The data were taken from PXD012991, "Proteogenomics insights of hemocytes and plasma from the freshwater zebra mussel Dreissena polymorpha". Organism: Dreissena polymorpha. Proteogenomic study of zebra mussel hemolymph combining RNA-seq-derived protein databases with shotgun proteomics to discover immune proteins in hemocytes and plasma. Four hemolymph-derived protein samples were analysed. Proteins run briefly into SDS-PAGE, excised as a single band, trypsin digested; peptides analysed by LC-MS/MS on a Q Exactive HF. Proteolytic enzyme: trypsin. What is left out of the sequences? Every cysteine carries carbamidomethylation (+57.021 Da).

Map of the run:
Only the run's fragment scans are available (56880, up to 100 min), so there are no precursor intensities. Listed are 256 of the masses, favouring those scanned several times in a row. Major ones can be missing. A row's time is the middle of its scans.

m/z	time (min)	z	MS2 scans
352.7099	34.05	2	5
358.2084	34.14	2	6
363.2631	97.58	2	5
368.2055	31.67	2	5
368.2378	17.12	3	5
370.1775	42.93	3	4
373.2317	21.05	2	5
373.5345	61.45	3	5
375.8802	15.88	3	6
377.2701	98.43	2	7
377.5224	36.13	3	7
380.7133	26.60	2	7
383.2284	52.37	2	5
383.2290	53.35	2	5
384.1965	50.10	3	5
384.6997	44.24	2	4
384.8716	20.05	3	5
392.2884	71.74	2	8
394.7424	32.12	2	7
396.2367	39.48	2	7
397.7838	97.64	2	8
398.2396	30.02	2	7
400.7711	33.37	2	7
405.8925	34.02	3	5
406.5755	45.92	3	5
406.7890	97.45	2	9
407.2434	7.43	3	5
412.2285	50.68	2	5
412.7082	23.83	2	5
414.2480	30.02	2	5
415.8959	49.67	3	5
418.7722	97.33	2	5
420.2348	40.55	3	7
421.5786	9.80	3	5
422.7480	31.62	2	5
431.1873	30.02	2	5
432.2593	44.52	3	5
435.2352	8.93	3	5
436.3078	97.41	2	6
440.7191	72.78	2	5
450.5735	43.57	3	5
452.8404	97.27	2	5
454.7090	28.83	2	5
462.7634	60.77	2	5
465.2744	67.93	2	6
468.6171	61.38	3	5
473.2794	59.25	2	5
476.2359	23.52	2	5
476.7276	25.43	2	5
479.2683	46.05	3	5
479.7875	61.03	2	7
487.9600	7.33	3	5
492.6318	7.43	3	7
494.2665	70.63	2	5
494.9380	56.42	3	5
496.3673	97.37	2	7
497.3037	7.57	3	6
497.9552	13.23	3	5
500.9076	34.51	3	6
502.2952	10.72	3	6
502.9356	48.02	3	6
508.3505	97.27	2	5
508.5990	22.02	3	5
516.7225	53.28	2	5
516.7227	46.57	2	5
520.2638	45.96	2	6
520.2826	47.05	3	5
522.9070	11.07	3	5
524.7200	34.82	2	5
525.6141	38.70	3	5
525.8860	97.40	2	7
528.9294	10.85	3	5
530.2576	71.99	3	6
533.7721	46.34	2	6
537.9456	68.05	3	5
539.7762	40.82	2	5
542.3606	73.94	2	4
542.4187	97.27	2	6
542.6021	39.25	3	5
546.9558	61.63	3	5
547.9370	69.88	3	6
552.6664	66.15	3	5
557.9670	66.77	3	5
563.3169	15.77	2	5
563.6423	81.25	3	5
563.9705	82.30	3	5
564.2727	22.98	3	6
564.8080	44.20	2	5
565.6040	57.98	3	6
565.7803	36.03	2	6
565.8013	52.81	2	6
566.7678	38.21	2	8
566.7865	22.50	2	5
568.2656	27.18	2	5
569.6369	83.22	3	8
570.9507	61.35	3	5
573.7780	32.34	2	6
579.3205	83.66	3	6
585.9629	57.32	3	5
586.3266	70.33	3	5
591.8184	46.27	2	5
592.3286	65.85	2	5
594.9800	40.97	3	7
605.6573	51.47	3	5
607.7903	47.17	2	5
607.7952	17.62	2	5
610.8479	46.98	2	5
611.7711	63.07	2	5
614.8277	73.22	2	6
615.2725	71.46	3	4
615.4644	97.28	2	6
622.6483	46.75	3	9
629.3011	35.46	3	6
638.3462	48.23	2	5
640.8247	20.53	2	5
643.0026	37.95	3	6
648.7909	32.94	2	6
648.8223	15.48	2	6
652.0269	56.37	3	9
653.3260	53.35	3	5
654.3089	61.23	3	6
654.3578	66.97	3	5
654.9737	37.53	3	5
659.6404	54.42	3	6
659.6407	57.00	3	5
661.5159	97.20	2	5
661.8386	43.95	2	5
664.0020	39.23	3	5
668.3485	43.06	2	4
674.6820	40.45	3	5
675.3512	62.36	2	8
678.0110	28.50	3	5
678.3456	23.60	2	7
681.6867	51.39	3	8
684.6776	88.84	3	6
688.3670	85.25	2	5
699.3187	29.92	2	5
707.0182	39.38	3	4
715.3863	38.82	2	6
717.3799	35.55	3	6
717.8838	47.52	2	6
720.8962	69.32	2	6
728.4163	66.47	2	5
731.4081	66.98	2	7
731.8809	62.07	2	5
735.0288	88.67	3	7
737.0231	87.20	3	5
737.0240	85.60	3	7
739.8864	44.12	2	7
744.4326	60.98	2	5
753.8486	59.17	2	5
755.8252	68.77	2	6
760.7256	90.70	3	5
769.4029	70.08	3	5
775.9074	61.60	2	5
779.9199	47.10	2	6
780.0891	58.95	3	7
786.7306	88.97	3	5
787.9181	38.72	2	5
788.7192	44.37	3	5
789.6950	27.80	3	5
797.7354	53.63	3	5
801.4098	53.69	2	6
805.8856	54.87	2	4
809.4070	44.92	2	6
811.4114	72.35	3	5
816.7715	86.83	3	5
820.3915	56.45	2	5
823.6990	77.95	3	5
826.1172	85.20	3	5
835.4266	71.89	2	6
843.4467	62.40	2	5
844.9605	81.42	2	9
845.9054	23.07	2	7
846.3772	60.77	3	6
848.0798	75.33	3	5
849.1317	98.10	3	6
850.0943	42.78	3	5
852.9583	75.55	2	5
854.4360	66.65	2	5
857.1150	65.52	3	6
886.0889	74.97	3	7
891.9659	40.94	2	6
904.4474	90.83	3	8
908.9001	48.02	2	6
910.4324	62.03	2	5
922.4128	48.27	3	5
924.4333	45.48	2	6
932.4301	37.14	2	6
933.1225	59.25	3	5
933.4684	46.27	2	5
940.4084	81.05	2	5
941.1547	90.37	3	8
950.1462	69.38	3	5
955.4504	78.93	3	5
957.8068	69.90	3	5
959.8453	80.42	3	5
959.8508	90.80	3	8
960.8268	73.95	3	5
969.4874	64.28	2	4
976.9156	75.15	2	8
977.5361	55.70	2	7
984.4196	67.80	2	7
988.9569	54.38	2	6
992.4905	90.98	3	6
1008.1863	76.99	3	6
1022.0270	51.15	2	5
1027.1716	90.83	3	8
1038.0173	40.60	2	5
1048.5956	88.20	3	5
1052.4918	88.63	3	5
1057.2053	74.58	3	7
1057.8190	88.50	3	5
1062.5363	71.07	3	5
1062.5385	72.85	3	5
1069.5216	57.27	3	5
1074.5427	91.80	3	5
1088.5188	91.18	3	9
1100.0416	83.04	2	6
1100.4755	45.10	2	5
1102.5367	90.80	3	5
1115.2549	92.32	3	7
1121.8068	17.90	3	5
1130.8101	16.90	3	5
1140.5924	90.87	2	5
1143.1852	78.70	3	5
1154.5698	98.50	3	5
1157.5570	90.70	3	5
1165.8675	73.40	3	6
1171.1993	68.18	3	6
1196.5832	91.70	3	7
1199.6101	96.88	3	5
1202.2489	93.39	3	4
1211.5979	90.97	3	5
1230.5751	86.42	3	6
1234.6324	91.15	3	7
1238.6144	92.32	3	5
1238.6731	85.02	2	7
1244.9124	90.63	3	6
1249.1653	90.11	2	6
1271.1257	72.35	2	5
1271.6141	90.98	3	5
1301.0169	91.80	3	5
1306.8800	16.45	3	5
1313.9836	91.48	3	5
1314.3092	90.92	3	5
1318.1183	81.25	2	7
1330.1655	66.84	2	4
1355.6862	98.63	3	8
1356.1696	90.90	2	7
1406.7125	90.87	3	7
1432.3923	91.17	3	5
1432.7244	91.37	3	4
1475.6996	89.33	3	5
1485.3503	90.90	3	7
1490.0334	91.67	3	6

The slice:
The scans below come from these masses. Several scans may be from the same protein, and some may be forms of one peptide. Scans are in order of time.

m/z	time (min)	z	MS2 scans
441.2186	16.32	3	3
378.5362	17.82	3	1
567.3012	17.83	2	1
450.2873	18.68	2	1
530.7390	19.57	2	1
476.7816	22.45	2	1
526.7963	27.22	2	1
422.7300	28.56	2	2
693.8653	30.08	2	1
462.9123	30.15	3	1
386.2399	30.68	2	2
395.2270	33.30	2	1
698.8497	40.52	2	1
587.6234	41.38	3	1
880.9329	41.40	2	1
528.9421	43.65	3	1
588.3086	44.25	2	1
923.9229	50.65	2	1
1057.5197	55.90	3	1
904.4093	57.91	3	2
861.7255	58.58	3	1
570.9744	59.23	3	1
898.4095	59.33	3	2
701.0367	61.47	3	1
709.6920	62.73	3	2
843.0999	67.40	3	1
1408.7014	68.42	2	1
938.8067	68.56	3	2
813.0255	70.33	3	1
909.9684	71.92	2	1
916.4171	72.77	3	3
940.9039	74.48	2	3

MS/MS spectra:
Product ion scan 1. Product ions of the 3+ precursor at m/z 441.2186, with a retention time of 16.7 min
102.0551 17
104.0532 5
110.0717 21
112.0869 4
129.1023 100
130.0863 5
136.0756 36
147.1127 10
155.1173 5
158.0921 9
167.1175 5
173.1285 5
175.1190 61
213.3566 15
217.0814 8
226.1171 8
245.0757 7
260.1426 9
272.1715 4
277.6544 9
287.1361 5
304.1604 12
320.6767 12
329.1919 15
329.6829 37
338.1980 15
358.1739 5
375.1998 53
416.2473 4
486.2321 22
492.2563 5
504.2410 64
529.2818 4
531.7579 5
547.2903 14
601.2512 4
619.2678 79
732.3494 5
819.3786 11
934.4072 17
Peptide matches:
- KMKDSLDEAER - very strong
From: Calreticulin (DPMN_030533, A0A9D4RI67)
Fragment annotation:
175.1190	y1
304.1604	y2
375.1998	y3
504.2410	y4
619.2678	y5
732.3494	y6
819.3786	y7
934.4072	y8
531.7579	y9^2
260.1426	b2
158.0921	y1-NH3
287.1361	y2-NH3
358.1739	y3-NH3
601.2512	y5-H2O
486.2321	b4-NH3
217.0814	internal DE-CO
245.0757	internal DE
102.0551	immonium E
104.0532	immonium M
112.0869	immonium R-NH3

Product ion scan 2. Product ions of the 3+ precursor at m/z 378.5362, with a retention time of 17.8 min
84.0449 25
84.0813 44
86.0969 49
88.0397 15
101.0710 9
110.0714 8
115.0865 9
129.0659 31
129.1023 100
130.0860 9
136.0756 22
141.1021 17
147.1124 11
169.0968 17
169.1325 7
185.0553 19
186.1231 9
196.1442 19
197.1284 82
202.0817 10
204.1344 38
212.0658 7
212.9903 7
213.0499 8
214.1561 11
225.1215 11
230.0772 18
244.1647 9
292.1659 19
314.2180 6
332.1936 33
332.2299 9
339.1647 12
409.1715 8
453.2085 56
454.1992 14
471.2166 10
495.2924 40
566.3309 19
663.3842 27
Peptide matches:
- QIDNPAYKGK - very strong
From: Calreticulin (DPMN_030533, A0A9D4RI67)
Fragment annotation:
147.1124	y1
204.1344	y2
332.2299	y3
495.2924	y4
566.3309	y5
663.3842	y6
332.1936	y6^2
471.2166	b4
129.1023	y1-H2O
130.0860	y1-NH3
186.1231	y2-H2O
314.2180	y3-H2O
225.1215	b2-NH3
339.1647	b3-H2O
453.2085	b4-H2O
454.1992	b4-NH3
101.0710	a1
214.1561	a2
141.1021	internal PA-CO
169.0968	internal PA
202.0817	internal DN-CO
230.0772	internal DN
292.1659	internal YK
84.0449	immonium Q-NH3
84.0813	immonium K-NH3
86.0969	immonium L/I
88.0397	immonium D
136.0756	immonium Y

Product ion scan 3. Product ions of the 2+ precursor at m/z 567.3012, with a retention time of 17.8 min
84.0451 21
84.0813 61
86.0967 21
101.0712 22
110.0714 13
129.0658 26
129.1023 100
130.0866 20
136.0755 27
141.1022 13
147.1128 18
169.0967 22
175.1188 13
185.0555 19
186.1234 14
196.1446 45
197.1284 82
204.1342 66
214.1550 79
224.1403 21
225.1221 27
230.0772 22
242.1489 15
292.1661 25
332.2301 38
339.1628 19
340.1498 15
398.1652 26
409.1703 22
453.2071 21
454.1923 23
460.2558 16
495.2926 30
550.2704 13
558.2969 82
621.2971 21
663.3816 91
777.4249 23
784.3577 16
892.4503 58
The same neutral mass as scan 2, at another charge and at about the same time. The peaks in common include that scan's y1, y2, y3, y4 and y6.
Peptide matches:
- QIDNPAYKGK - very strong
From: Calreticulin (DPMN_030533, A0A9D4RI67)
Fragment annotation:
147.1128	y1
204.1342	y2
332.2301	y3
495.2926	y4
663.3816	y6
777.4249	y7
892.4503	y8
242.1489	b2
129.1023	y1-H2O
130.0866	y1-NH3
186.1234	y2-H2O
224.1403	b2-H2O
225.1221	b2-NH3
339.1628	b3-H2O
340.1498	b3-NH3
453.2071	b4-H2O
454.1923	b4-NH3
621.2971	b6-H2O
784.3577	b7-H2O
101.0712	a1
214.1550	a2
558.2969	prec-H2O^2
141.1022	internal PA-CO
169.0967	internal PA
230.0772	internal DN
292.1661	internal YK
398.1652	internal DNPA
460.2558	internal PAYK
84.0451	immonium Q-NH3
84.0813	immonium K-NH3
86.0967	immonium L/I
136.0755	immonium Y

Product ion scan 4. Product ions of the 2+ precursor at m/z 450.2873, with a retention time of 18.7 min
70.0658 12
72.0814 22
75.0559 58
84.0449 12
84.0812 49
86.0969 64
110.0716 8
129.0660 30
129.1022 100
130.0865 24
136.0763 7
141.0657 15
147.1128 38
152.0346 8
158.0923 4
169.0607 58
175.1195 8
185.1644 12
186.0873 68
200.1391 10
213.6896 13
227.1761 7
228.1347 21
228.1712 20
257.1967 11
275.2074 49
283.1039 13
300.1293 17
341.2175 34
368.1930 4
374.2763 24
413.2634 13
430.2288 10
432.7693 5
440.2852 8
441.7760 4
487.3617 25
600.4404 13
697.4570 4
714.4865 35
Peptide matches:
- GQNLLVKK - very strong
From: Calreticulin (DPMN_030533, A0A9D4RI67)
Fragment annotation:
147.1128	y1
275.2074	y2
374.2763	y3
487.3617	y4
600.4404	y5
714.4865	y6
186.0873	b2
300.1293	b3
129.1022	y1-H2O
130.0865	y1-NH3
257.1967	y2-H2O
697.4570	y6-NH3
413.2634	y7-NH3^2
169.0607	b2-NH3
283.1039	b3-NH3
158.0923	a2
441.7760	prec-NH3^2
200.1391	internal NL-CO
227.1761	internal LL
228.1347	internal NL
228.1712	internal VK
341.2175	internal NLL
440.2852	internal NLLV
72.0814	immonium V
84.0449	immonium Q-NH3
84.0812	immonium K-NH3
86.0969	immonium L/I

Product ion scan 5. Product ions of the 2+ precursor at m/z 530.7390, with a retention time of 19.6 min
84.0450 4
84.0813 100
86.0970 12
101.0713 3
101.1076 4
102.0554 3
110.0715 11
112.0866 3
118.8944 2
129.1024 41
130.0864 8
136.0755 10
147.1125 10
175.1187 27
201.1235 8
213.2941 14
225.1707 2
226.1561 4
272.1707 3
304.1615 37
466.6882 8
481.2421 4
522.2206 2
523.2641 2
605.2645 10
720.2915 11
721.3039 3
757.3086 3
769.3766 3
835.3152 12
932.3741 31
Peptide matches:
- KPDDWDER - very strong
From: Calreticulin (DPMN_030533, A0A9D4RI67)
Fragment annotation:
175.1187	y1
304.1615	y2
605.2645	y4
720.2915	y5
835.3152	y6
932.3741	y7
466.6882	y7^2
226.1561	b2
757.3086	b6
101.1076	a1
522.2206	prec-NH3^2
84.0450	immonium E-H2O
84.0813	immonium K-NH3
102.0554	immonium E
112.0866	immonium R-NH3

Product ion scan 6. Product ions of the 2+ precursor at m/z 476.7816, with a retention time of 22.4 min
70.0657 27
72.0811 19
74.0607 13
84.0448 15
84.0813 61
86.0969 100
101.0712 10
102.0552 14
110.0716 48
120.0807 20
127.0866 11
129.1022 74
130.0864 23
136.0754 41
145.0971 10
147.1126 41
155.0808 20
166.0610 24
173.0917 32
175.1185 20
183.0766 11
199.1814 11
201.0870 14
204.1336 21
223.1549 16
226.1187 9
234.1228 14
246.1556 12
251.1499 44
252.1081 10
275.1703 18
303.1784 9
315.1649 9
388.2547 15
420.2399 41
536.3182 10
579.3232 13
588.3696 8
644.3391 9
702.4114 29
Peptide matches:
- LHNSIIGAK - very strong
From: K Homology domain-containing protein (DPMN_129122, A0A9D4H8G3)
Fragment annotation:
147.1126	y1
275.1703	y3
388.2547	y4
588.3696	y6
702.4114	y7
420.2399	y8^2
251.1499	b2
129.1022	y1-H2O
130.0864	y1-NH3
223.1549	a2
252.1081	internal HN
315.1649	internal NSI
84.0813	immonium K-NH3
86.0969	immonium L/I
110.0716	immonium H

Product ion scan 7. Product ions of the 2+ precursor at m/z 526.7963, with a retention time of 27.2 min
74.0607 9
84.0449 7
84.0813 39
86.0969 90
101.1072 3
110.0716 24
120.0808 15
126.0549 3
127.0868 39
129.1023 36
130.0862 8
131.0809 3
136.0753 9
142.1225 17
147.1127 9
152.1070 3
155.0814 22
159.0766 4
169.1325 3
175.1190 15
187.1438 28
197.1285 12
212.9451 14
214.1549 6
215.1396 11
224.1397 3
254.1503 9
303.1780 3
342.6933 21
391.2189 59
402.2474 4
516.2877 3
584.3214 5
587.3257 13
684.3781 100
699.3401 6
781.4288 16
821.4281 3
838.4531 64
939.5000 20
Peptide matches:
- ITGPPANVQR - very strong
From: K Homology domain-containing protein (DPMN_129122, A0A9D4H8G3)
Fragment annotation:
175.1190	y1
303.1780	y2
402.2474	y3
516.2877	y4
587.3257	y5
684.3781	y6
342.6933	y6^2
781.4288	y7
391.2189	y7^2
838.4531	y8
939.5000	y9
215.1396	b2
821.4281	y8-NH3
197.1285	b2-H2O
254.1503	b3-H2O
187.1438	a2
127.0868	internal GP-CO
131.0809	internal TG-CO
155.0814	internal GP
159.0766	internal TG
74.0607	immonium T
84.0449	immonium Q-NH3
86.0969	immonium L/I

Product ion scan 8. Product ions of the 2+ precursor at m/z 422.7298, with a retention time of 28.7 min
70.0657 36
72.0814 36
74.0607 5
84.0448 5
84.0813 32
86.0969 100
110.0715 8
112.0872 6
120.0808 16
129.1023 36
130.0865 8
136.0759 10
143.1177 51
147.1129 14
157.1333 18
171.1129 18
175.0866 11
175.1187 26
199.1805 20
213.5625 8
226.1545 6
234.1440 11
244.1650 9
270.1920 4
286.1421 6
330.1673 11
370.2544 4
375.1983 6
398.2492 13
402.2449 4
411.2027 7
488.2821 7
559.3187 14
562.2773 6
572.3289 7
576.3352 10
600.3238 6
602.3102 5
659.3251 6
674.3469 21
Peptide matches:
- AVDALAER - very strong
From: K Homology domain-containing protein (DPMN_129122, A0A9D4H8G3)
Fragment annotation:
175.1187	y1
375.1983	y3
488.2821	y4
559.3187	y5
674.3469	y6
171.1129	b2
286.1421	b3
143.1177	a2
72.0814	immonium V
84.0448	immonium E-H2O
86.0969	immonium L/I
112.0872	immonium R-NH3

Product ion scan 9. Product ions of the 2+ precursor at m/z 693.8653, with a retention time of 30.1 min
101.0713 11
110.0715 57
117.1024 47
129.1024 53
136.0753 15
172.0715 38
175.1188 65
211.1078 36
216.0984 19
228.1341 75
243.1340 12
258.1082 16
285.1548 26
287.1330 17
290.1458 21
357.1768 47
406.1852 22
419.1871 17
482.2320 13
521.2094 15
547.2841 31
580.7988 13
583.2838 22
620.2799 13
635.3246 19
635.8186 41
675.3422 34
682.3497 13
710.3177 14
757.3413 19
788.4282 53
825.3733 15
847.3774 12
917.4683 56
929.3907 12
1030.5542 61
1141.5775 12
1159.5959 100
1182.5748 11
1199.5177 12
Peptide matches:
- VQELELQKEDR - very strong
From: K Homology domain-containing protein (DPMN_129122, A0A9D4H8G3)
Fragment annotation:
175.1188	y1
290.1458	y2
419.1871	y3
547.2841	y4
675.3422	y5
788.4282	y6
917.4683	y7
1030.5542	y8
1159.5959	y9
228.1341	b2
357.1768	b3
1141.5775	y9-H2O
635.3246	y10-H2O^2
635.8186	y10-NH3^2
211.1078	b2-NH3
243.1340	internal EL
258.1082	internal QE
101.0713	immonium Q

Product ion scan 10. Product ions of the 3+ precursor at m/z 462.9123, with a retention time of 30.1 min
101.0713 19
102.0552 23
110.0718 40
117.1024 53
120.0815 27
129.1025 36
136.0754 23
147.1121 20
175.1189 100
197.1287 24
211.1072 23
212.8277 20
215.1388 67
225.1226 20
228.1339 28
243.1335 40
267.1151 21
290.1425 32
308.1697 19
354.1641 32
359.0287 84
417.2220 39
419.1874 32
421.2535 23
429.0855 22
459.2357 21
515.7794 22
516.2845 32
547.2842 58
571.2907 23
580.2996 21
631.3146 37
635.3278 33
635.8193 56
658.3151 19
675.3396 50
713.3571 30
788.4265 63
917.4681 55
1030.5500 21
The same neutral mass as scan 9, in a different charge state and at about the same time. Shared peaks include that scan's y1, y2, y3, y4, y5, y6, y7 and y8.
Peptide matches:
- VQELELQKEDR - very strong
From: K Homology domain-containing protein (DPMN_129122, A0A9D4H8G3)
Fragment annotation:
175.1189	y1
290.1425	y2
419.1874	y3
547.2842	y4
675.3396	y5
788.4265	y6
917.4681	y7
459.2357	y7^2
1030.5500	y8
515.7794	y8^2
580.2996	y9^2
228.1339	b2
658.3151	y5-NH3
571.2907	y9-H2O^2
635.3278	y10-H2O^2
635.8193	y10-NH3^2
211.1072	b2-NH3
215.1388	internal EL-CO
225.1226	internal EL-H2O
243.1335	internal EL
101.0713	immonium Q
102.0552	immonium E

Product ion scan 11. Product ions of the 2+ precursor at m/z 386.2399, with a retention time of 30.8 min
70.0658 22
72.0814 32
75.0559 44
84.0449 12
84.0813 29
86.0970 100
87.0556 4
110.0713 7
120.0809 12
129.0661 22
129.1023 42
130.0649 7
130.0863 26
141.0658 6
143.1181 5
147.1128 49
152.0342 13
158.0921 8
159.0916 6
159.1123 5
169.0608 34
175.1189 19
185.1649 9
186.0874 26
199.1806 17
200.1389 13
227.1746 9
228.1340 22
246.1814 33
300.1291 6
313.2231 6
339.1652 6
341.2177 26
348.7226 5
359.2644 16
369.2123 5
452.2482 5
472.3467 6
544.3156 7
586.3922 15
Relative to scan 4, the neutral mass is about 128.09 Da lighter. Shared peaks include scan 4's b2, b3 and y1. Moved by the same mass: that scan's y3 to 246.1814 (y2 here), y4 to 359.2644 (y3 here), y5 to 472.3467 (y4 here), y6 to 586.3922 (y5 here).
Peptide matches:
- GQNLLVK - strong
From: Calreticulin (DPMN_030533, A0A9D4RI67)
Fragment annotation:
147.1128	y1
246.1814	y2
359.2644	y3
472.3467	y4
586.3922	y5
186.0874	b2
300.1291	b3
129.1023	y1-H2O
130.0863	y1-NH3
169.0608	b2-NH3
158.0921	a2
199.1806	internal LL-CO
200.1389	internal NL-CO
227.1746	internal LL
228.1340	internal NL
341.2177	internal NLL
72.0814	immonium V
84.0449	immonium Q-NH3
84.0813	immonium K-NH3
86.0970	immonium L/I
87.0556	immonium N

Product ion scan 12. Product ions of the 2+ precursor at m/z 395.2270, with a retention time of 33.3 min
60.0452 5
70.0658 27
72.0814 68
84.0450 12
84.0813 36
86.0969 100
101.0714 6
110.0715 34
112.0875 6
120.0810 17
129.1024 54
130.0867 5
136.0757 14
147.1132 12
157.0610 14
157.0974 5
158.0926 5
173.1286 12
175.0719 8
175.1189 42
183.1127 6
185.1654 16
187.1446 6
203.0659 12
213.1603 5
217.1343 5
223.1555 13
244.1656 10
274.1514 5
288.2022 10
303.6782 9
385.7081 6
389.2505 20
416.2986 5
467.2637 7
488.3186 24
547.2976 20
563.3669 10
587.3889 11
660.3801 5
Peptide matches:
- SDVVTLR - very strong
From: K Homology domain-containing protein (DPMN_129122, A0A9D4H8G3)
Fragment annotation:
175.1189	y1
288.2022	y2
389.2505	y3
488.3186	y4
587.3889	y5
203.0659	b2
158.0926	y1-NH3
60.0452	a1
175.0719	a2
72.0814	immonium V
86.0969	immonium L/I
112.0875	immonium R-NH3

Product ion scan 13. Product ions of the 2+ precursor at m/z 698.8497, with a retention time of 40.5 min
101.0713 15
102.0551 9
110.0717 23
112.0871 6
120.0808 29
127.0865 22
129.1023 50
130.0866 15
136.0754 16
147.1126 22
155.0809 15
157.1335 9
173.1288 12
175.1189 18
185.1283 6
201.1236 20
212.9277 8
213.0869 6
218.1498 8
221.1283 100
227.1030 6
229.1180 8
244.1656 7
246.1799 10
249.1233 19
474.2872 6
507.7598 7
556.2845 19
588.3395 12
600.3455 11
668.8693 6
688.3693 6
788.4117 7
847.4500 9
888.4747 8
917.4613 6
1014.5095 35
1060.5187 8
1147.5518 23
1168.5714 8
Peptide matches:
- VEGPPEEVDQAVK - very strong
From: K Homology domain-containing protein (DPMN_129122, A0A9D4H8G3)
Fragment annotation:
147.1126	y1
246.1799	y2
788.4117	y7
917.4613	y8
1014.5095	y9
507.7598	y9^2
556.2845	y10^2
1168.5714	y11
229.1180	b2
129.1023	y1-H2O
130.0866	y1-NH3
201.1236	a2
101.0713	immonium Q
102.0551	immonium E

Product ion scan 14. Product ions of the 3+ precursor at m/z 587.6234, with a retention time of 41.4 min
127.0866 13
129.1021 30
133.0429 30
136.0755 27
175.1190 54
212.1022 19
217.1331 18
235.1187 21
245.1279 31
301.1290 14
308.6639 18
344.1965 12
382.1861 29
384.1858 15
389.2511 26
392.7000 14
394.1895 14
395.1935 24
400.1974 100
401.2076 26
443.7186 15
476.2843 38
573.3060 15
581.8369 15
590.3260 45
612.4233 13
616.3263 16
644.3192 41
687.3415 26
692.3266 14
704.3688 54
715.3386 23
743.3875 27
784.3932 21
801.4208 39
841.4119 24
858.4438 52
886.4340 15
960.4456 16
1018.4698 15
Peptide matches:
- VYHPFVCGPNNSTIR - very strong
From: K Homology domain-containing protein (DPMN_129122, A0A9D4H8G3)
Fragment annotation:
175.1190	y1
389.2511	y3
476.2843	y4
590.3260	y5
704.3688	y6
801.4208	y7
858.4438	y8
1018.4698	y9
400.1974	b3
644.3192	b5
743.3875	b6
960.4456	b8
687.3415	y6-NH3
784.3932	y7-NH3
392.7000	y7-NH3^2
841.4119	y8-NH3
245.1279	b2-H2O
382.1861	b3-H2O
616.3263	a5
212.1022	internal PN
235.1187	internal HP
301.1290	internal YH
344.1965	internal PFV
133.0429	immonium C(cam)
136.0755	immonium Y

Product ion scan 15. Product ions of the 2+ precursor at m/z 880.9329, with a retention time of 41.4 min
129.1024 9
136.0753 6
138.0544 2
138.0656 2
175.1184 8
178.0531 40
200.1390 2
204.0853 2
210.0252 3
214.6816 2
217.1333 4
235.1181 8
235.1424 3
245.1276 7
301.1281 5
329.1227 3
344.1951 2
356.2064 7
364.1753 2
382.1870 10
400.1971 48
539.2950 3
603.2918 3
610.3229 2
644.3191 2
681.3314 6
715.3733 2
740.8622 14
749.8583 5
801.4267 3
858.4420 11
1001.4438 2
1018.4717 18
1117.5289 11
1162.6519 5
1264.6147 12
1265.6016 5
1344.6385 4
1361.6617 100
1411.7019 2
The same neutral mass as scan 14, at another charge and at about the same time. Shared peaks include that scan's b3, b5, y1, y7, y8 and y9.
Peptide matches:
- VYHPFVCGPNNSTIR - very strong
From: K Homology domain-containing protein (DPMN_129122, A0A9D4H8G3)
Fragment annotation:
175.1184	y1
801.4267	y7
858.4420	y8
1018.4717	y9
1117.5289	y10
1264.6147	y11
1361.6617	y12
681.3314	y12^2
749.8583	y13^2
400.1971	b3
644.3191	b5
1001.4438	y9-NH3
1344.6385	y12-NH3
740.8622	y13-H2O^2
245.1276	b2-H2O
382.1870	b3-H2O
235.1424	a2
235.1181	internal HP
301.1281	internal YH
344.1951	internal PFV
136.0753	immonium Y

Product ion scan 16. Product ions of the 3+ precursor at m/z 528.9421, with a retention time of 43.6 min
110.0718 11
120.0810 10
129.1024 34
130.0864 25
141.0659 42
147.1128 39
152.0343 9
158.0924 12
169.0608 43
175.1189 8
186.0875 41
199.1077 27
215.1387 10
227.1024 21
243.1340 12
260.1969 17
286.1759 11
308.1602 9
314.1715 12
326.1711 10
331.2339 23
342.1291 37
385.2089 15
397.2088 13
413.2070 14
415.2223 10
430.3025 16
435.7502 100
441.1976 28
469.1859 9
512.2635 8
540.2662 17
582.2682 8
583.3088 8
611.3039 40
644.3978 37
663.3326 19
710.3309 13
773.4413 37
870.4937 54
Peptide matches:
- AMHEIQVISDVQSK - strong
From: K Homology domain-containing protein (DPMN_129122, A0A9D4H8G3)
Fragment annotation:
147.1128	y1
663.3326	y6
469.1859	b4
582.2682	b5
710.3309	b6
129.1024	y1-H2O
130.0864	y1-NH3
110.0718	immonium H
Likely interfering peptide: ANPEDVVAIK (2+, m/z 528.29): b2 186.0875, y2 260.1969, y3 331.2339, y4 430.3025, y6 644.3978, y7 773.4413, y8 870.4937

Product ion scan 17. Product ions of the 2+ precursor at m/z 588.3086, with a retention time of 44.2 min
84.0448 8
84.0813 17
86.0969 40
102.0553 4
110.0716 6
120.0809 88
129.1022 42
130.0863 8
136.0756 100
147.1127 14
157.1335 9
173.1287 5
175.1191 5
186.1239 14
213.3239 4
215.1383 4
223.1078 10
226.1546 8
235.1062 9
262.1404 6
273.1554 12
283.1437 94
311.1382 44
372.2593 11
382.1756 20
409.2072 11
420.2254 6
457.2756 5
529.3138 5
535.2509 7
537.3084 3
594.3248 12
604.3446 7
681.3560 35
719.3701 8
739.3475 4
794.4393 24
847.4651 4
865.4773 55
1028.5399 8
Peptide matches:
- FYALSGKFDK - very strong
From: Calreticulin (DPMN_030533, A0A9D4RI67)
Fragment annotation:
147.1127	y1
262.1404	y2
409.2072	y3
594.3248	y5
681.3560	y6
794.4393	y7
865.4773	y8
1028.5399	y9
311.1382	b2
382.1756	b3
129.1022	y1-H2O
130.0863	y1-NH3
847.4651	y8-H2O
283.1437	a2
186.1239	internal GK
235.1062	internal YA
273.1554	internal SGK
420.2254	internal SGKF
84.0813	immonium K-NH3
86.0969	immonium L/I
120.0809	immonium F
136.0756	immonium Y

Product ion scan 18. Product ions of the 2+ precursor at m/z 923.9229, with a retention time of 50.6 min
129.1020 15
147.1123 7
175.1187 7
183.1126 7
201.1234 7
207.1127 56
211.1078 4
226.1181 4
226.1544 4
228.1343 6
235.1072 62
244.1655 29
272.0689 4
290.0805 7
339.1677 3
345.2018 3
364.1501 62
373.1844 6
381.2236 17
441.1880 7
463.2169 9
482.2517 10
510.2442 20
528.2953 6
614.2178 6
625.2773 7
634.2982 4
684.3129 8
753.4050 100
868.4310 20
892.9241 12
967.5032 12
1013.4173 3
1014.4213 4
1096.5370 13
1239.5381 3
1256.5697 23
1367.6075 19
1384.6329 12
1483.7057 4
Peptide matches:
- SFEVQCEVDPQFHPK - very strong
From: K Homology domain-containing protein (DPMN_129122, A0A9D4H8G3)
Fragment annotation:
147.1123	y1
244.1655	y2
381.2236	y3
528.2953	y4
753.4050	y6
868.4310	y7
967.5032	y8
1096.5370	y9
1256.5697	y10
1384.6329	y11
1483.7057	y12
235.1072	b2
364.1501	b3
463.2169	b4
129.1020	y1-H2O
226.1544	y2-H2O
1239.5381	y10-NH3
1367.6075	y11-NH3
684.3129	y11-NH3^2
207.1127	a2
226.1181	internal PQ
228.1343	internal VQ
272.0689	internal CE-H2O
290.0805	internal CE
373.1844	internal PQF
510.2442	internal PQFH

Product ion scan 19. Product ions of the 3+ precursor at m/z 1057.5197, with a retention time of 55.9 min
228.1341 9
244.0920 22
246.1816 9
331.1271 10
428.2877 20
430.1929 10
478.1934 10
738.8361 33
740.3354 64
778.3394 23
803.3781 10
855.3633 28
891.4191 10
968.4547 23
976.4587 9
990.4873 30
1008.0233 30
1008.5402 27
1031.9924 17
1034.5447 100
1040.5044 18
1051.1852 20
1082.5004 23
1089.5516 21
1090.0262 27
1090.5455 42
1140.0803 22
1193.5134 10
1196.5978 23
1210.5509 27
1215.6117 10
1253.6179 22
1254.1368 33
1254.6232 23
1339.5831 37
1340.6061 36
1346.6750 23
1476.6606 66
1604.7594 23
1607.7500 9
Peptide matches:
- FSNEGKDLVVQFTVKHEQNIDCGGGYVK via the M+2 peak - strong
From: Calreticulin (DPMN_030533, A0A9D4RI67)
Fragment annotation:
246.1816	y2
740.3354	y7
855.3633	y8
968.4547	y9
1082.5004	y10
1210.5509	y11
1339.5831	y12
1476.6606	y13
738.8361	y13^2
1604.7594	y14
976.4587	y17^2
1040.5044	y18^2
1090.0262	y19^2
1253.6179	y22^2
478.1934	b4
778.3394	b7
891.4191	b8
990.4873	b9
1089.5516	b10
1193.5134	y11-NH3
1031.9924	y18-NH3^2
1346.6750	b12-H2O
1051.1852	prec-NH3^3
228.1341	internal VQ
244.0920	internal NE
331.1271	internal SNE
430.1929	internal EGKD
1090.5455	b10 iso1

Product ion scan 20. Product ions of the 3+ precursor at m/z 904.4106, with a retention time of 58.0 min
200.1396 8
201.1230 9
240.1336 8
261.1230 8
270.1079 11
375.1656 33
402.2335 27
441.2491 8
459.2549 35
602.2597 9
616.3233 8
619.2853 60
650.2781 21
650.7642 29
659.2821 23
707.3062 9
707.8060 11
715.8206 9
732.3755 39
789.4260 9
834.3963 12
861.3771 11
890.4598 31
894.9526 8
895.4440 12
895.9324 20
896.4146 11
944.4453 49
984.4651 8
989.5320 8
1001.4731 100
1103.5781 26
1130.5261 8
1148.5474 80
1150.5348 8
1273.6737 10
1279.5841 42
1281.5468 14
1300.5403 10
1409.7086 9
Peptide matches:
- QKEM[Oxidation]HGESPYNIMFGPDICGPGTK via the M+2 peak - strong
From: Calreticulin (DPMN_030533, A0A9D4RI67)
Fragment annotation:
402.2335	y4
459.2549	y5
619.2853	y6
732.3755	y7
944.4453	y9
1001.4731	y10
1148.5474	y11
1279.5841	y12
602.2597	b10^2
659.2821	b11^2
715.8206	b12^2
441.2491	y5-H2O
984.4651	y10-NH3
1130.5261	y11-H2O
240.1336	b2-NH3
1300.5403	b11-NH3
650.2781	b11-H2O^2
650.7642	b11-NH3^2
707.3062	b12-NH3^2
261.1230	internal PY
270.1079	internal GPD
375.1656	internal PYN
707.8060	b12-NH3^2 iso1

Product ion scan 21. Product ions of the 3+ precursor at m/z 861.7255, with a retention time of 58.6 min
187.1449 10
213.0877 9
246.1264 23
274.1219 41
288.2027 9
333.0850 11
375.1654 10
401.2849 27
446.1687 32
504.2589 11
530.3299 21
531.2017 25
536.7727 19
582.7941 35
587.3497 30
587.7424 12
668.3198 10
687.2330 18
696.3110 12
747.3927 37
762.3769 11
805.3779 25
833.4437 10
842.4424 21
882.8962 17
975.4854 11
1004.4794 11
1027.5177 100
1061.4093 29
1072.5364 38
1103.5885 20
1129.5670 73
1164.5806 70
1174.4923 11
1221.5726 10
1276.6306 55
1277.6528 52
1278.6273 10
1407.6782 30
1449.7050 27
Peptide matches:
- EM[Oxidation]HGESPYNIMFGPDICGPGTKK via the M+2 peak - strong
From: Calreticulin (DPMN_030533, A0A9D4RI67)
Fragment annotation:
530.3299	y5
587.3497	y6
747.3927	y7
975.4854	y9
1072.5364	y10
536.7727	y10^2
1129.5670	y11
1276.6306	y12
1407.6782	y13
687.2330	b6
1061.4093	b9
531.2017	b9^2
1174.4923	b10
587.7424	b10^2
842.4424	y8-H2O
213.0877	b2-CH4SO
246.1264	internal IC-CO
274.1219	internal IC
375.1654	internal PYN
446.1687	internal DICG

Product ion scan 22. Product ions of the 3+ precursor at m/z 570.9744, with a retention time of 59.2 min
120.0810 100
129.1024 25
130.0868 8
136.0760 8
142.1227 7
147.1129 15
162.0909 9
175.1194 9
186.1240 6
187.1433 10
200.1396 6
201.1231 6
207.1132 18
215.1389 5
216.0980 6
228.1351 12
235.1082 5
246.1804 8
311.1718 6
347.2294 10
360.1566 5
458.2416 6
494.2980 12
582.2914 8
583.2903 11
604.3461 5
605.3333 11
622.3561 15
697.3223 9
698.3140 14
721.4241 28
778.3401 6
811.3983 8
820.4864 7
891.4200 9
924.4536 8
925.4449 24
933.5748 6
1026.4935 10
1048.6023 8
Peptide matches:
- FSNEGKDLVVQFTVK - very strong
From: Calreticulin (DPMN_030533, A0A9D4RI67)
Fragment annotation:
147.1129	y1
246.1804	y2
347.2294	y3
494.2980	y4
622.3561	y5
721.4241	y6
820.4864	y7
933.5748	y8
1048.6023	y9
235.1082	b2
778.3401	b7
891.4200	b8
129.1024	y1-H2O
130.0868	y1-NH3
604.3461	y5-H2O
605.3333	y5-NH3
207.1132	a2
186.1240	internal GK
200.1396	internal VQ-CO
201.1231	internal TV
228.1351	internal VQ
120.0810	immonium F

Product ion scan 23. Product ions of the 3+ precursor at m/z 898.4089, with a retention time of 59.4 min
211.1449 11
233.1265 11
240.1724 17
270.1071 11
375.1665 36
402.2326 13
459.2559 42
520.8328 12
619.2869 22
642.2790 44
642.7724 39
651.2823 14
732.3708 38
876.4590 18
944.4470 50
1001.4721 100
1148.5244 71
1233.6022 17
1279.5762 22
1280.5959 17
Peptide matches:
- QKEMHGESPYNIMFGPDICGPGTK - strong
From: Calreticulin (DPMN_030533, A0A9D4RI67)
Fragment annotation:
402.2326	y4
459.2559	y5
619.2869	y6
732.3708	y7
944.4470	y9
1001.4721	y10
1279.5762	y12
651.2823	b11^2
642.2790	b11-H2O^2
642.7724	b11-NH3^2
270.1071	internal GPD
375.1665	internal PYN

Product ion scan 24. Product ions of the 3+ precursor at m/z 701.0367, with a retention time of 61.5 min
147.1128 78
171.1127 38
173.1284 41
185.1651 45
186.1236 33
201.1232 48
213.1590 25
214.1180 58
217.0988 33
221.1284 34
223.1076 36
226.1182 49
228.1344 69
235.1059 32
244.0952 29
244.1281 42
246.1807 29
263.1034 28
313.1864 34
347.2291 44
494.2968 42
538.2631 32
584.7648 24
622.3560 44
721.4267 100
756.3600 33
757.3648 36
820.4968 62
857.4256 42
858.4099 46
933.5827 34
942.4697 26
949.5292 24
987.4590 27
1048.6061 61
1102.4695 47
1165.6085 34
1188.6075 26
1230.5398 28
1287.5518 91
Against scan 22, the neutral mass is about 390.19 Da heavier. Shared peaks include scan 22's y2, y3, y4, y5, y6, y7, y8 and y9.
Peptide matches:
- FDKFSNEGKDLVVQFTVK - very strong
From: Calreticulin (DPMN_030533, A0A9D4RI67)
Fragment annotation:
147.1128	y1
246.1807	y2
347.2291	y3
494.2968	y4
622.3560	y5
721.4267	y6
820.4968	y7
933.5827	y8
1048.6061	y9
263.1034	b2
538.2631	b4
584.7648	b10^2
235.1059	a2

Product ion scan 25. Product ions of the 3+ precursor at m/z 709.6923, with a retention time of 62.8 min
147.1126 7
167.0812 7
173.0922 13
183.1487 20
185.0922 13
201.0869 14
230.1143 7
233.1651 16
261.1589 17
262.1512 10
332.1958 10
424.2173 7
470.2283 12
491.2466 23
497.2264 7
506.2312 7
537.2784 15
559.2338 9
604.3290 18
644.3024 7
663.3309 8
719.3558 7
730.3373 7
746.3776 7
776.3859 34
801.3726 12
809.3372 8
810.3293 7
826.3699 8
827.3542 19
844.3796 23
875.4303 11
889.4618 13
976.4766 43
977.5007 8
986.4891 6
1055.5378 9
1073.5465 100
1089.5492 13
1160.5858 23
Peptide matches:
- EGIDKAMHEIQVISDVQSK - weak
From: K Homology domain-containing protein (DPMN_129122, A0A9D4H8G3), if the peptide is right
Fragment annotation:
147.1126	y1
663.3309	y6
506.2312	b9^2
776.3859	b14^2
173.0922	y3-NH3^2
497.2264	b9-H2O^2

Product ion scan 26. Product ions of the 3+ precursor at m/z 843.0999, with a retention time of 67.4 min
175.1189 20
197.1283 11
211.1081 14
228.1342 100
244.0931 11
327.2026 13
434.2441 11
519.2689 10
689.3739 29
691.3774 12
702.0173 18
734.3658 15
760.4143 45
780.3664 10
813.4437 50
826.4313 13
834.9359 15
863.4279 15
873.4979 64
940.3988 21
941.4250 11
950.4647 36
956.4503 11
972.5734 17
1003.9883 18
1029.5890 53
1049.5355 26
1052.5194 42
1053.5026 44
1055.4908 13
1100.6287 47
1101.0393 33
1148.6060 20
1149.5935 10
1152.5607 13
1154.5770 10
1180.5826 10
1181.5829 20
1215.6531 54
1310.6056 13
Peptide matches:
- INVPPPSVMSDEIVVSGDKEGVMK - strong
From: K Homology domain-containing protein (DPMN_129122, A0A9D4H8G3)
Fragment annotation:
434.2441	y4
691.3774	y6
863.4279	y8
950.4647	y9
1049.5355	y10
1148.6060	y11
1003.9883	y19^2
1052.5194	y20^2
1101.0393	y21^2
734.3658	y21^3
228.1342	b2
327.2026	b3
211.1081	b2-NH3

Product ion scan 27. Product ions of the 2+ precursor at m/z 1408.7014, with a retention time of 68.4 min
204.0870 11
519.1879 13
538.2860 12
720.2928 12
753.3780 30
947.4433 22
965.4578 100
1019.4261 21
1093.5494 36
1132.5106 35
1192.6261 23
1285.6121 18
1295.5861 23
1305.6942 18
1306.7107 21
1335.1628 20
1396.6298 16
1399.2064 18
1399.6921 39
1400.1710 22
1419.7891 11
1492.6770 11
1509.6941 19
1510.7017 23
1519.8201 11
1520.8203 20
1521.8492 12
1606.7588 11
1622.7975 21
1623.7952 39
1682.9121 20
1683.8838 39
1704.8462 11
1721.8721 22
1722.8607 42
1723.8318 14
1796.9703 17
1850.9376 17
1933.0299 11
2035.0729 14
Peptide matches:
- CKDDVYTHLYTLIVKPDNTYEVK via the M+2 peak - very strong
From: Calreticulin (DPMN_030533, A0A9D4RI67)
Fragment annotation:
538.2860	y4
753.3780	y6
965.4578	y8
1093.5494	y9
1192.6261	y10
1305.6942	y11
1519.8201	y13
1682.9121	y14
1933.0299	y16
519.1879	b4
1019.4261	b8
1132.5106	b9
1295.5861	b10
1396.6298	b11
1509.6941	b12
1622.7975	b13
1721.8721	b14
947.4433	y8-H2O
1492.6770	b12-NH3
1704.8462	b14-NH3
1399.2064	prec-NH3^2
1510.7017	b12 iso1
1520.8203	y13 iso1
1623.7952	b13 iso1
1722.8607	b14 iso1

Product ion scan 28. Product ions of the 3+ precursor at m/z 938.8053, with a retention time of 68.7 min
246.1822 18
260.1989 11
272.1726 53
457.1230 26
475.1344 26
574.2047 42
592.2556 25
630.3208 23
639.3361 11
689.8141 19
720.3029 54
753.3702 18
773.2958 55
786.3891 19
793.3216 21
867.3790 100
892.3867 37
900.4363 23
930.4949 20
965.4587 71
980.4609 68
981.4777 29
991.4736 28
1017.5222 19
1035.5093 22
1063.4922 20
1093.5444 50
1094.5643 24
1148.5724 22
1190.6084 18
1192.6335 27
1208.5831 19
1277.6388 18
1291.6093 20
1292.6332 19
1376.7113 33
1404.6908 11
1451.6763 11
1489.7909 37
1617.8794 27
Peptide matches:
- CKDDVYTHLYTLIVKPDNTYEVK - strong
From: Calreticulin (DPMN_030533, A0A9D4RI67)
Fragment annotation:
246.1822	y2
639.3361	y5
753.3702	y6
965.4587	y8
1093.5444	y9
1192.6335	y10
689.8141	b11-H2O^2

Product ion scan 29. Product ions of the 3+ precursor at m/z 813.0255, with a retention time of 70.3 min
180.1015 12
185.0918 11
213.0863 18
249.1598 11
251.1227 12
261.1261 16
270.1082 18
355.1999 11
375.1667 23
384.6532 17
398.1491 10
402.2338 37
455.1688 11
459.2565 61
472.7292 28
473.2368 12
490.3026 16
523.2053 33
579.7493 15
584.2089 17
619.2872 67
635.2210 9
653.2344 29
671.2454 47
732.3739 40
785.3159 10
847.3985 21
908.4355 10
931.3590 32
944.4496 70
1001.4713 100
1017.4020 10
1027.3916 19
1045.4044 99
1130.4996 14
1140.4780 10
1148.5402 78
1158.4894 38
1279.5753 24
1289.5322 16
Against scan 23, this peptide measures about 256.15 Da lighter. Shared peaks include that scan's y4, y5, y6, y7, y9, y10 and y12. Shifted by that mass, divided by the ion's charge: that scan's b11^2 to 523.2053 (b9^2 here).
Peptide matches:
- EMHGESPYNIMFGPDICGPGTK - very strong
From: Calreticulin (DPMN_030533, A0A9D4RI67)
Fragment annotation:
402.2338	y4
459.2565	y5
619.2872	y6
732.3739	y7
847.3985	y8
944.4496	y9
472.7292	y9^2
1001.4713	y10
1148.5402	y11
1279.5753	y12
398.1491	b3
455.1688	b4
584.2089	b5
671.2454	b6
384.6532	b7^2
931.3590	b8
1045.4044	b9
523.2053	b9^2
1158.4894	b10
579.7493	b10^2
1289.5322	b11
653.2344	b6-H2O
1027.3916	b9-H2O
1140.4780	b10-H2O
1130.4996	a10
185.0918	internal SP
213.0863	internal PD
270.1082	internal GPD
375.1667	internal PYN

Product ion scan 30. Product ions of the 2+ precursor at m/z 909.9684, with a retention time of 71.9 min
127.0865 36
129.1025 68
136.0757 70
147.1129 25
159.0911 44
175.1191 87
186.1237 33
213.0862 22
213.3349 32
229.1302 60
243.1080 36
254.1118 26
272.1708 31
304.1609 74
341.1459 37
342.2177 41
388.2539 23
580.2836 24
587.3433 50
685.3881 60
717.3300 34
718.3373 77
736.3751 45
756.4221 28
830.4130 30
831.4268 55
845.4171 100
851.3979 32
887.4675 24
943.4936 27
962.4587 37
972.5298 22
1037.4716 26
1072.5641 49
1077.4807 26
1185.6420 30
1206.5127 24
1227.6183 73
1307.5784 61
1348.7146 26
Peptide matches:
- GANVQ[Deamidated]EITQQFDVQIK - very weak
- GANVQEITQQFDVQIK via the M+1 peak - very weak
Deamidation and a 13C precursor both add about 1 Da.
From: K Homology domain-containing protein (DPMN_129122, A0A9D4H8G3), if the peptide is right
Fragment annotation (top candidate):
147.1129	y1
388.2539	y3
1348.7146	y11
243.1080	b3
129.1025	y1-H2O

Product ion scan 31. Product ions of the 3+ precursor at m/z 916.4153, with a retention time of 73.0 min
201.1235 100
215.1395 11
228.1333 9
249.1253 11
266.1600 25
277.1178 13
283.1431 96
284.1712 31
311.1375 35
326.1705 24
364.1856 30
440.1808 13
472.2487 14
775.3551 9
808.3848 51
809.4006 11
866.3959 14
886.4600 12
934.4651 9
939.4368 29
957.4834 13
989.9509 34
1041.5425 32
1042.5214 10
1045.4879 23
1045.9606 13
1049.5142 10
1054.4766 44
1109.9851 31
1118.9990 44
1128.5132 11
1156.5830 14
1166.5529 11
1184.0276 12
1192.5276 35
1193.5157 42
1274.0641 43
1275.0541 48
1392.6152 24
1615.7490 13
Peptide matches:
- TVYFEETFDSGWEDRWVQSTHK - very strong
From: Calreticulin (DPMN_030533, A0A9D4RI67)
Fragment annotation:
284.1712	y2
472.2487	y4
1041.5425	y8
1156.5830	y9
1615.7490	y13
808.3848	y13^2
939.4368	y15^2
989.9509	y16^2
1054.4766	y17^2
1118.9990	y18^2
1192.5276	y19^2
1274.0641	y20^2
201.1235	b2
364.1856	b3
266.1600	y2-H2O
1045.4879	y17-H2O^2
1045.9606	y17-NH3^2
1109.9851	y18-H2O^2
1184.0276	y19-NH3^2
228.1333	internal VQ
249.1253	internal TF
277.1178	internal FE
283.1431	internal YF-CO
311.1375	internal YF
440.1808	internal YFE

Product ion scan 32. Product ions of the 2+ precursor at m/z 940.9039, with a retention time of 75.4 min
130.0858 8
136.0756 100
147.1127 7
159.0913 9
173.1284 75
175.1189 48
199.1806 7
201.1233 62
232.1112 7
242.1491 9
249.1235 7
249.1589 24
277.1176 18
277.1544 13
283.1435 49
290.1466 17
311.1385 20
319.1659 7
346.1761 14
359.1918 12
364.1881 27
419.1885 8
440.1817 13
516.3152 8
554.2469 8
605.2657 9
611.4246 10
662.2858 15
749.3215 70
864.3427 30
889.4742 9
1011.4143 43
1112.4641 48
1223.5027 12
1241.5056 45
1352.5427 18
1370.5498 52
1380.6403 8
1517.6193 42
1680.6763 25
Compared with scan 31, this peptide measures about 866.43 Da lighter. Recurring here: scan 31's b2 and b3. Shifted by that mass: that scan's y9 to 290.1466 (y2 here), y13 to 749.3215 (y6 here).
Peptide matches:
- TVYFEETFDSGWEDR - very strong
From: Calreticulin (DPMN_030533, A0A9D4RI67)
Fragment annotation:
175.1189	y1
290.1466	y2
419.1885	y3
605.2657	y4
662.2858	y5
749.3215	y6
864.3427	y7
1011.4143	y8
1112.4641	y9
1241.5056	y10
1370.5498	y11
1517.6193	y12
1680.6763	y13
201.1233	b2
364.1881	b3
1223.5027	y10-H2O
1352.5427	y11-H2O
346.1761	b3-H2O
173.1284	a2
249.1235	internal TF
277.1176	internal FE
283.1435	internal YF-CO
311.1385	internal YF
440.1817	internal YFE
136.0756	immonium Y
159.0913	immonium W

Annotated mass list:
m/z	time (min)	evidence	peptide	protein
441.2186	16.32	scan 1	KMKDSLDEAER	Calreticulin (A0A9D4RI67)
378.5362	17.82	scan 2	QIDNPAYKGK	Calreticulin (A0A9D4RI67)
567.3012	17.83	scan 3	QIDNPAYKGK	Calreticulin (A0A9D4RI67)
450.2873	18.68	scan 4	GQNLLVKK	Calreticulin (A0A9D4RI67)
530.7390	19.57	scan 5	KPDDWDER	Calreticulin (A0A9D4RI67)
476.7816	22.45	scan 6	LHNSIIGAK	K Homology domain-containing protein (A0A9D4H8G3)
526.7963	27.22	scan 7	ITGPPANVQR	K Homology domain-containing protein (A0A9D4H8G3)
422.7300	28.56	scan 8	AVDALAER	K Homology domain-containing protein (A0A9D4H8G3)
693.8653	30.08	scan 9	VQELELQKEDR	K Homology domain-containing protein (A0A9D4H8G3)
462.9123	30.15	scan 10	VQELELQKEDR	K Homology domain-containing protein (A0A9D4H8G3)
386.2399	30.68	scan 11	GQNLLVK	Calreticulin (A0A9D4RI67)
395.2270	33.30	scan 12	SDVVTLR	K Homology domain-containing protein (A0A9D4H8G3)
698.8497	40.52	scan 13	VEGPPEEVDQAVK	K Homology domain-containing protein (A0A9D4H8G3)
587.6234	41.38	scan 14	VYHPFVCGPNNSTIR	K Homology domain-containing protein (A0A9D4H8G3)
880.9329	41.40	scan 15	VYHPFVCGPNNSTIR	K Homology domain-containing protein (A0A9D4H8G3)
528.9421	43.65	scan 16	AMHEIQVISDVQSK	K Homology domain-containing protein (A0A9D4H8G3)
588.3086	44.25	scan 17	FYALSGKFDK	Calreticulin (A0A9D4RI67)
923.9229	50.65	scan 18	SFEVQCEVDPQFHPK	K Homology domain-containing protein (A0A9D4H8G3)
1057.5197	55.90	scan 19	FSNEGKDLVVQFTVKHEQNIDCGGGYVK via the M+2 peak	Calreticulin (A0A9D4RI67)
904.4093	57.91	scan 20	QKEM[Oxidation]HGESPYNIMFGPDICGPGTK via the M+2 peak	Calreticulin (A0A9D4RI67)
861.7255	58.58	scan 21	EM[Oxidation]HGESPYNIMFGPDICGPGTKK via the M+2 peak	Calreticulin (A0A9D4RI67)
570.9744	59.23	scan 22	FSNEGKDLVVQFTVK	Calreticulin (A0A9D4RI67)
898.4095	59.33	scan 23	QKEMHGESPYNIMFGPDICGPGTK	Calreticulin (A0A9D4RI67)
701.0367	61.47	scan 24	FDKFSNEGKDLVVQFTVK	Calreticulin (A0A9D4RI67)
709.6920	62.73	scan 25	EGIDKAMHEIQVISDVQSK (uncertain)	K Homology domain-containing protein (A0A9D4H8G3), if the peptide is right
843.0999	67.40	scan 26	INVPPPSVMSDEIVVSGDKEGVMK	K Homology domain-containing protein (A0A9D4H8G3)
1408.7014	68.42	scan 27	CKDDVYTHLYTLIVKPDNTYEVK via the M+2 peak	Calreticulin (A0A9D4RI67)
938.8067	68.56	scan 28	CKDDVYTHLYTLIVKPDNTYEVK	Calreticulin (A0A9D4RI67)
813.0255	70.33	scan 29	EMHGESPYNIMFGPDICGPGTK	Calreticulin (A0A9D4RI67)
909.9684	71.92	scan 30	GANVQ[Deamidated]EITQQFDVQIK (only a guess)	K Homology domain-containing protein (A0A9D4H8G3), if the peptide is right
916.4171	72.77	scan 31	TVYFEETFDSGWEDRWVQSTHK	Calreticulin (A0A9D4RI67)
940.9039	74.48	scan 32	TVYFEETFDSGWEDR	Calreticulin (A0A9D4RI67)

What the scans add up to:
- Scans 1, 2, 3, 4, 5, 11, 17, 19, 20, 21, 22, 23, 24, 27, 28, 29, 31 and 32: 15 peptides of Calreticulin (DPMN_030533, A0A9D4RI67). These scans cover residues 23-44, 75-112, 120-144, 153-160, 164-186, 216-223, 280-289 and 357-367 of its 416 residues.
- Scans 6, 7, 8, 9, 10, 12, 13, 14, 15, 16, 18 and 26: 10 peptides of K Homology domain-containing protein (DPMN_129122, A0A9D4H8G3). These scans cover residues 130-143, 154-168, 178-201, 332-344, 473-479, 586-594, 930-958 and 962-976 of its 1188 residues. Scans 25 and 30 may belong here too.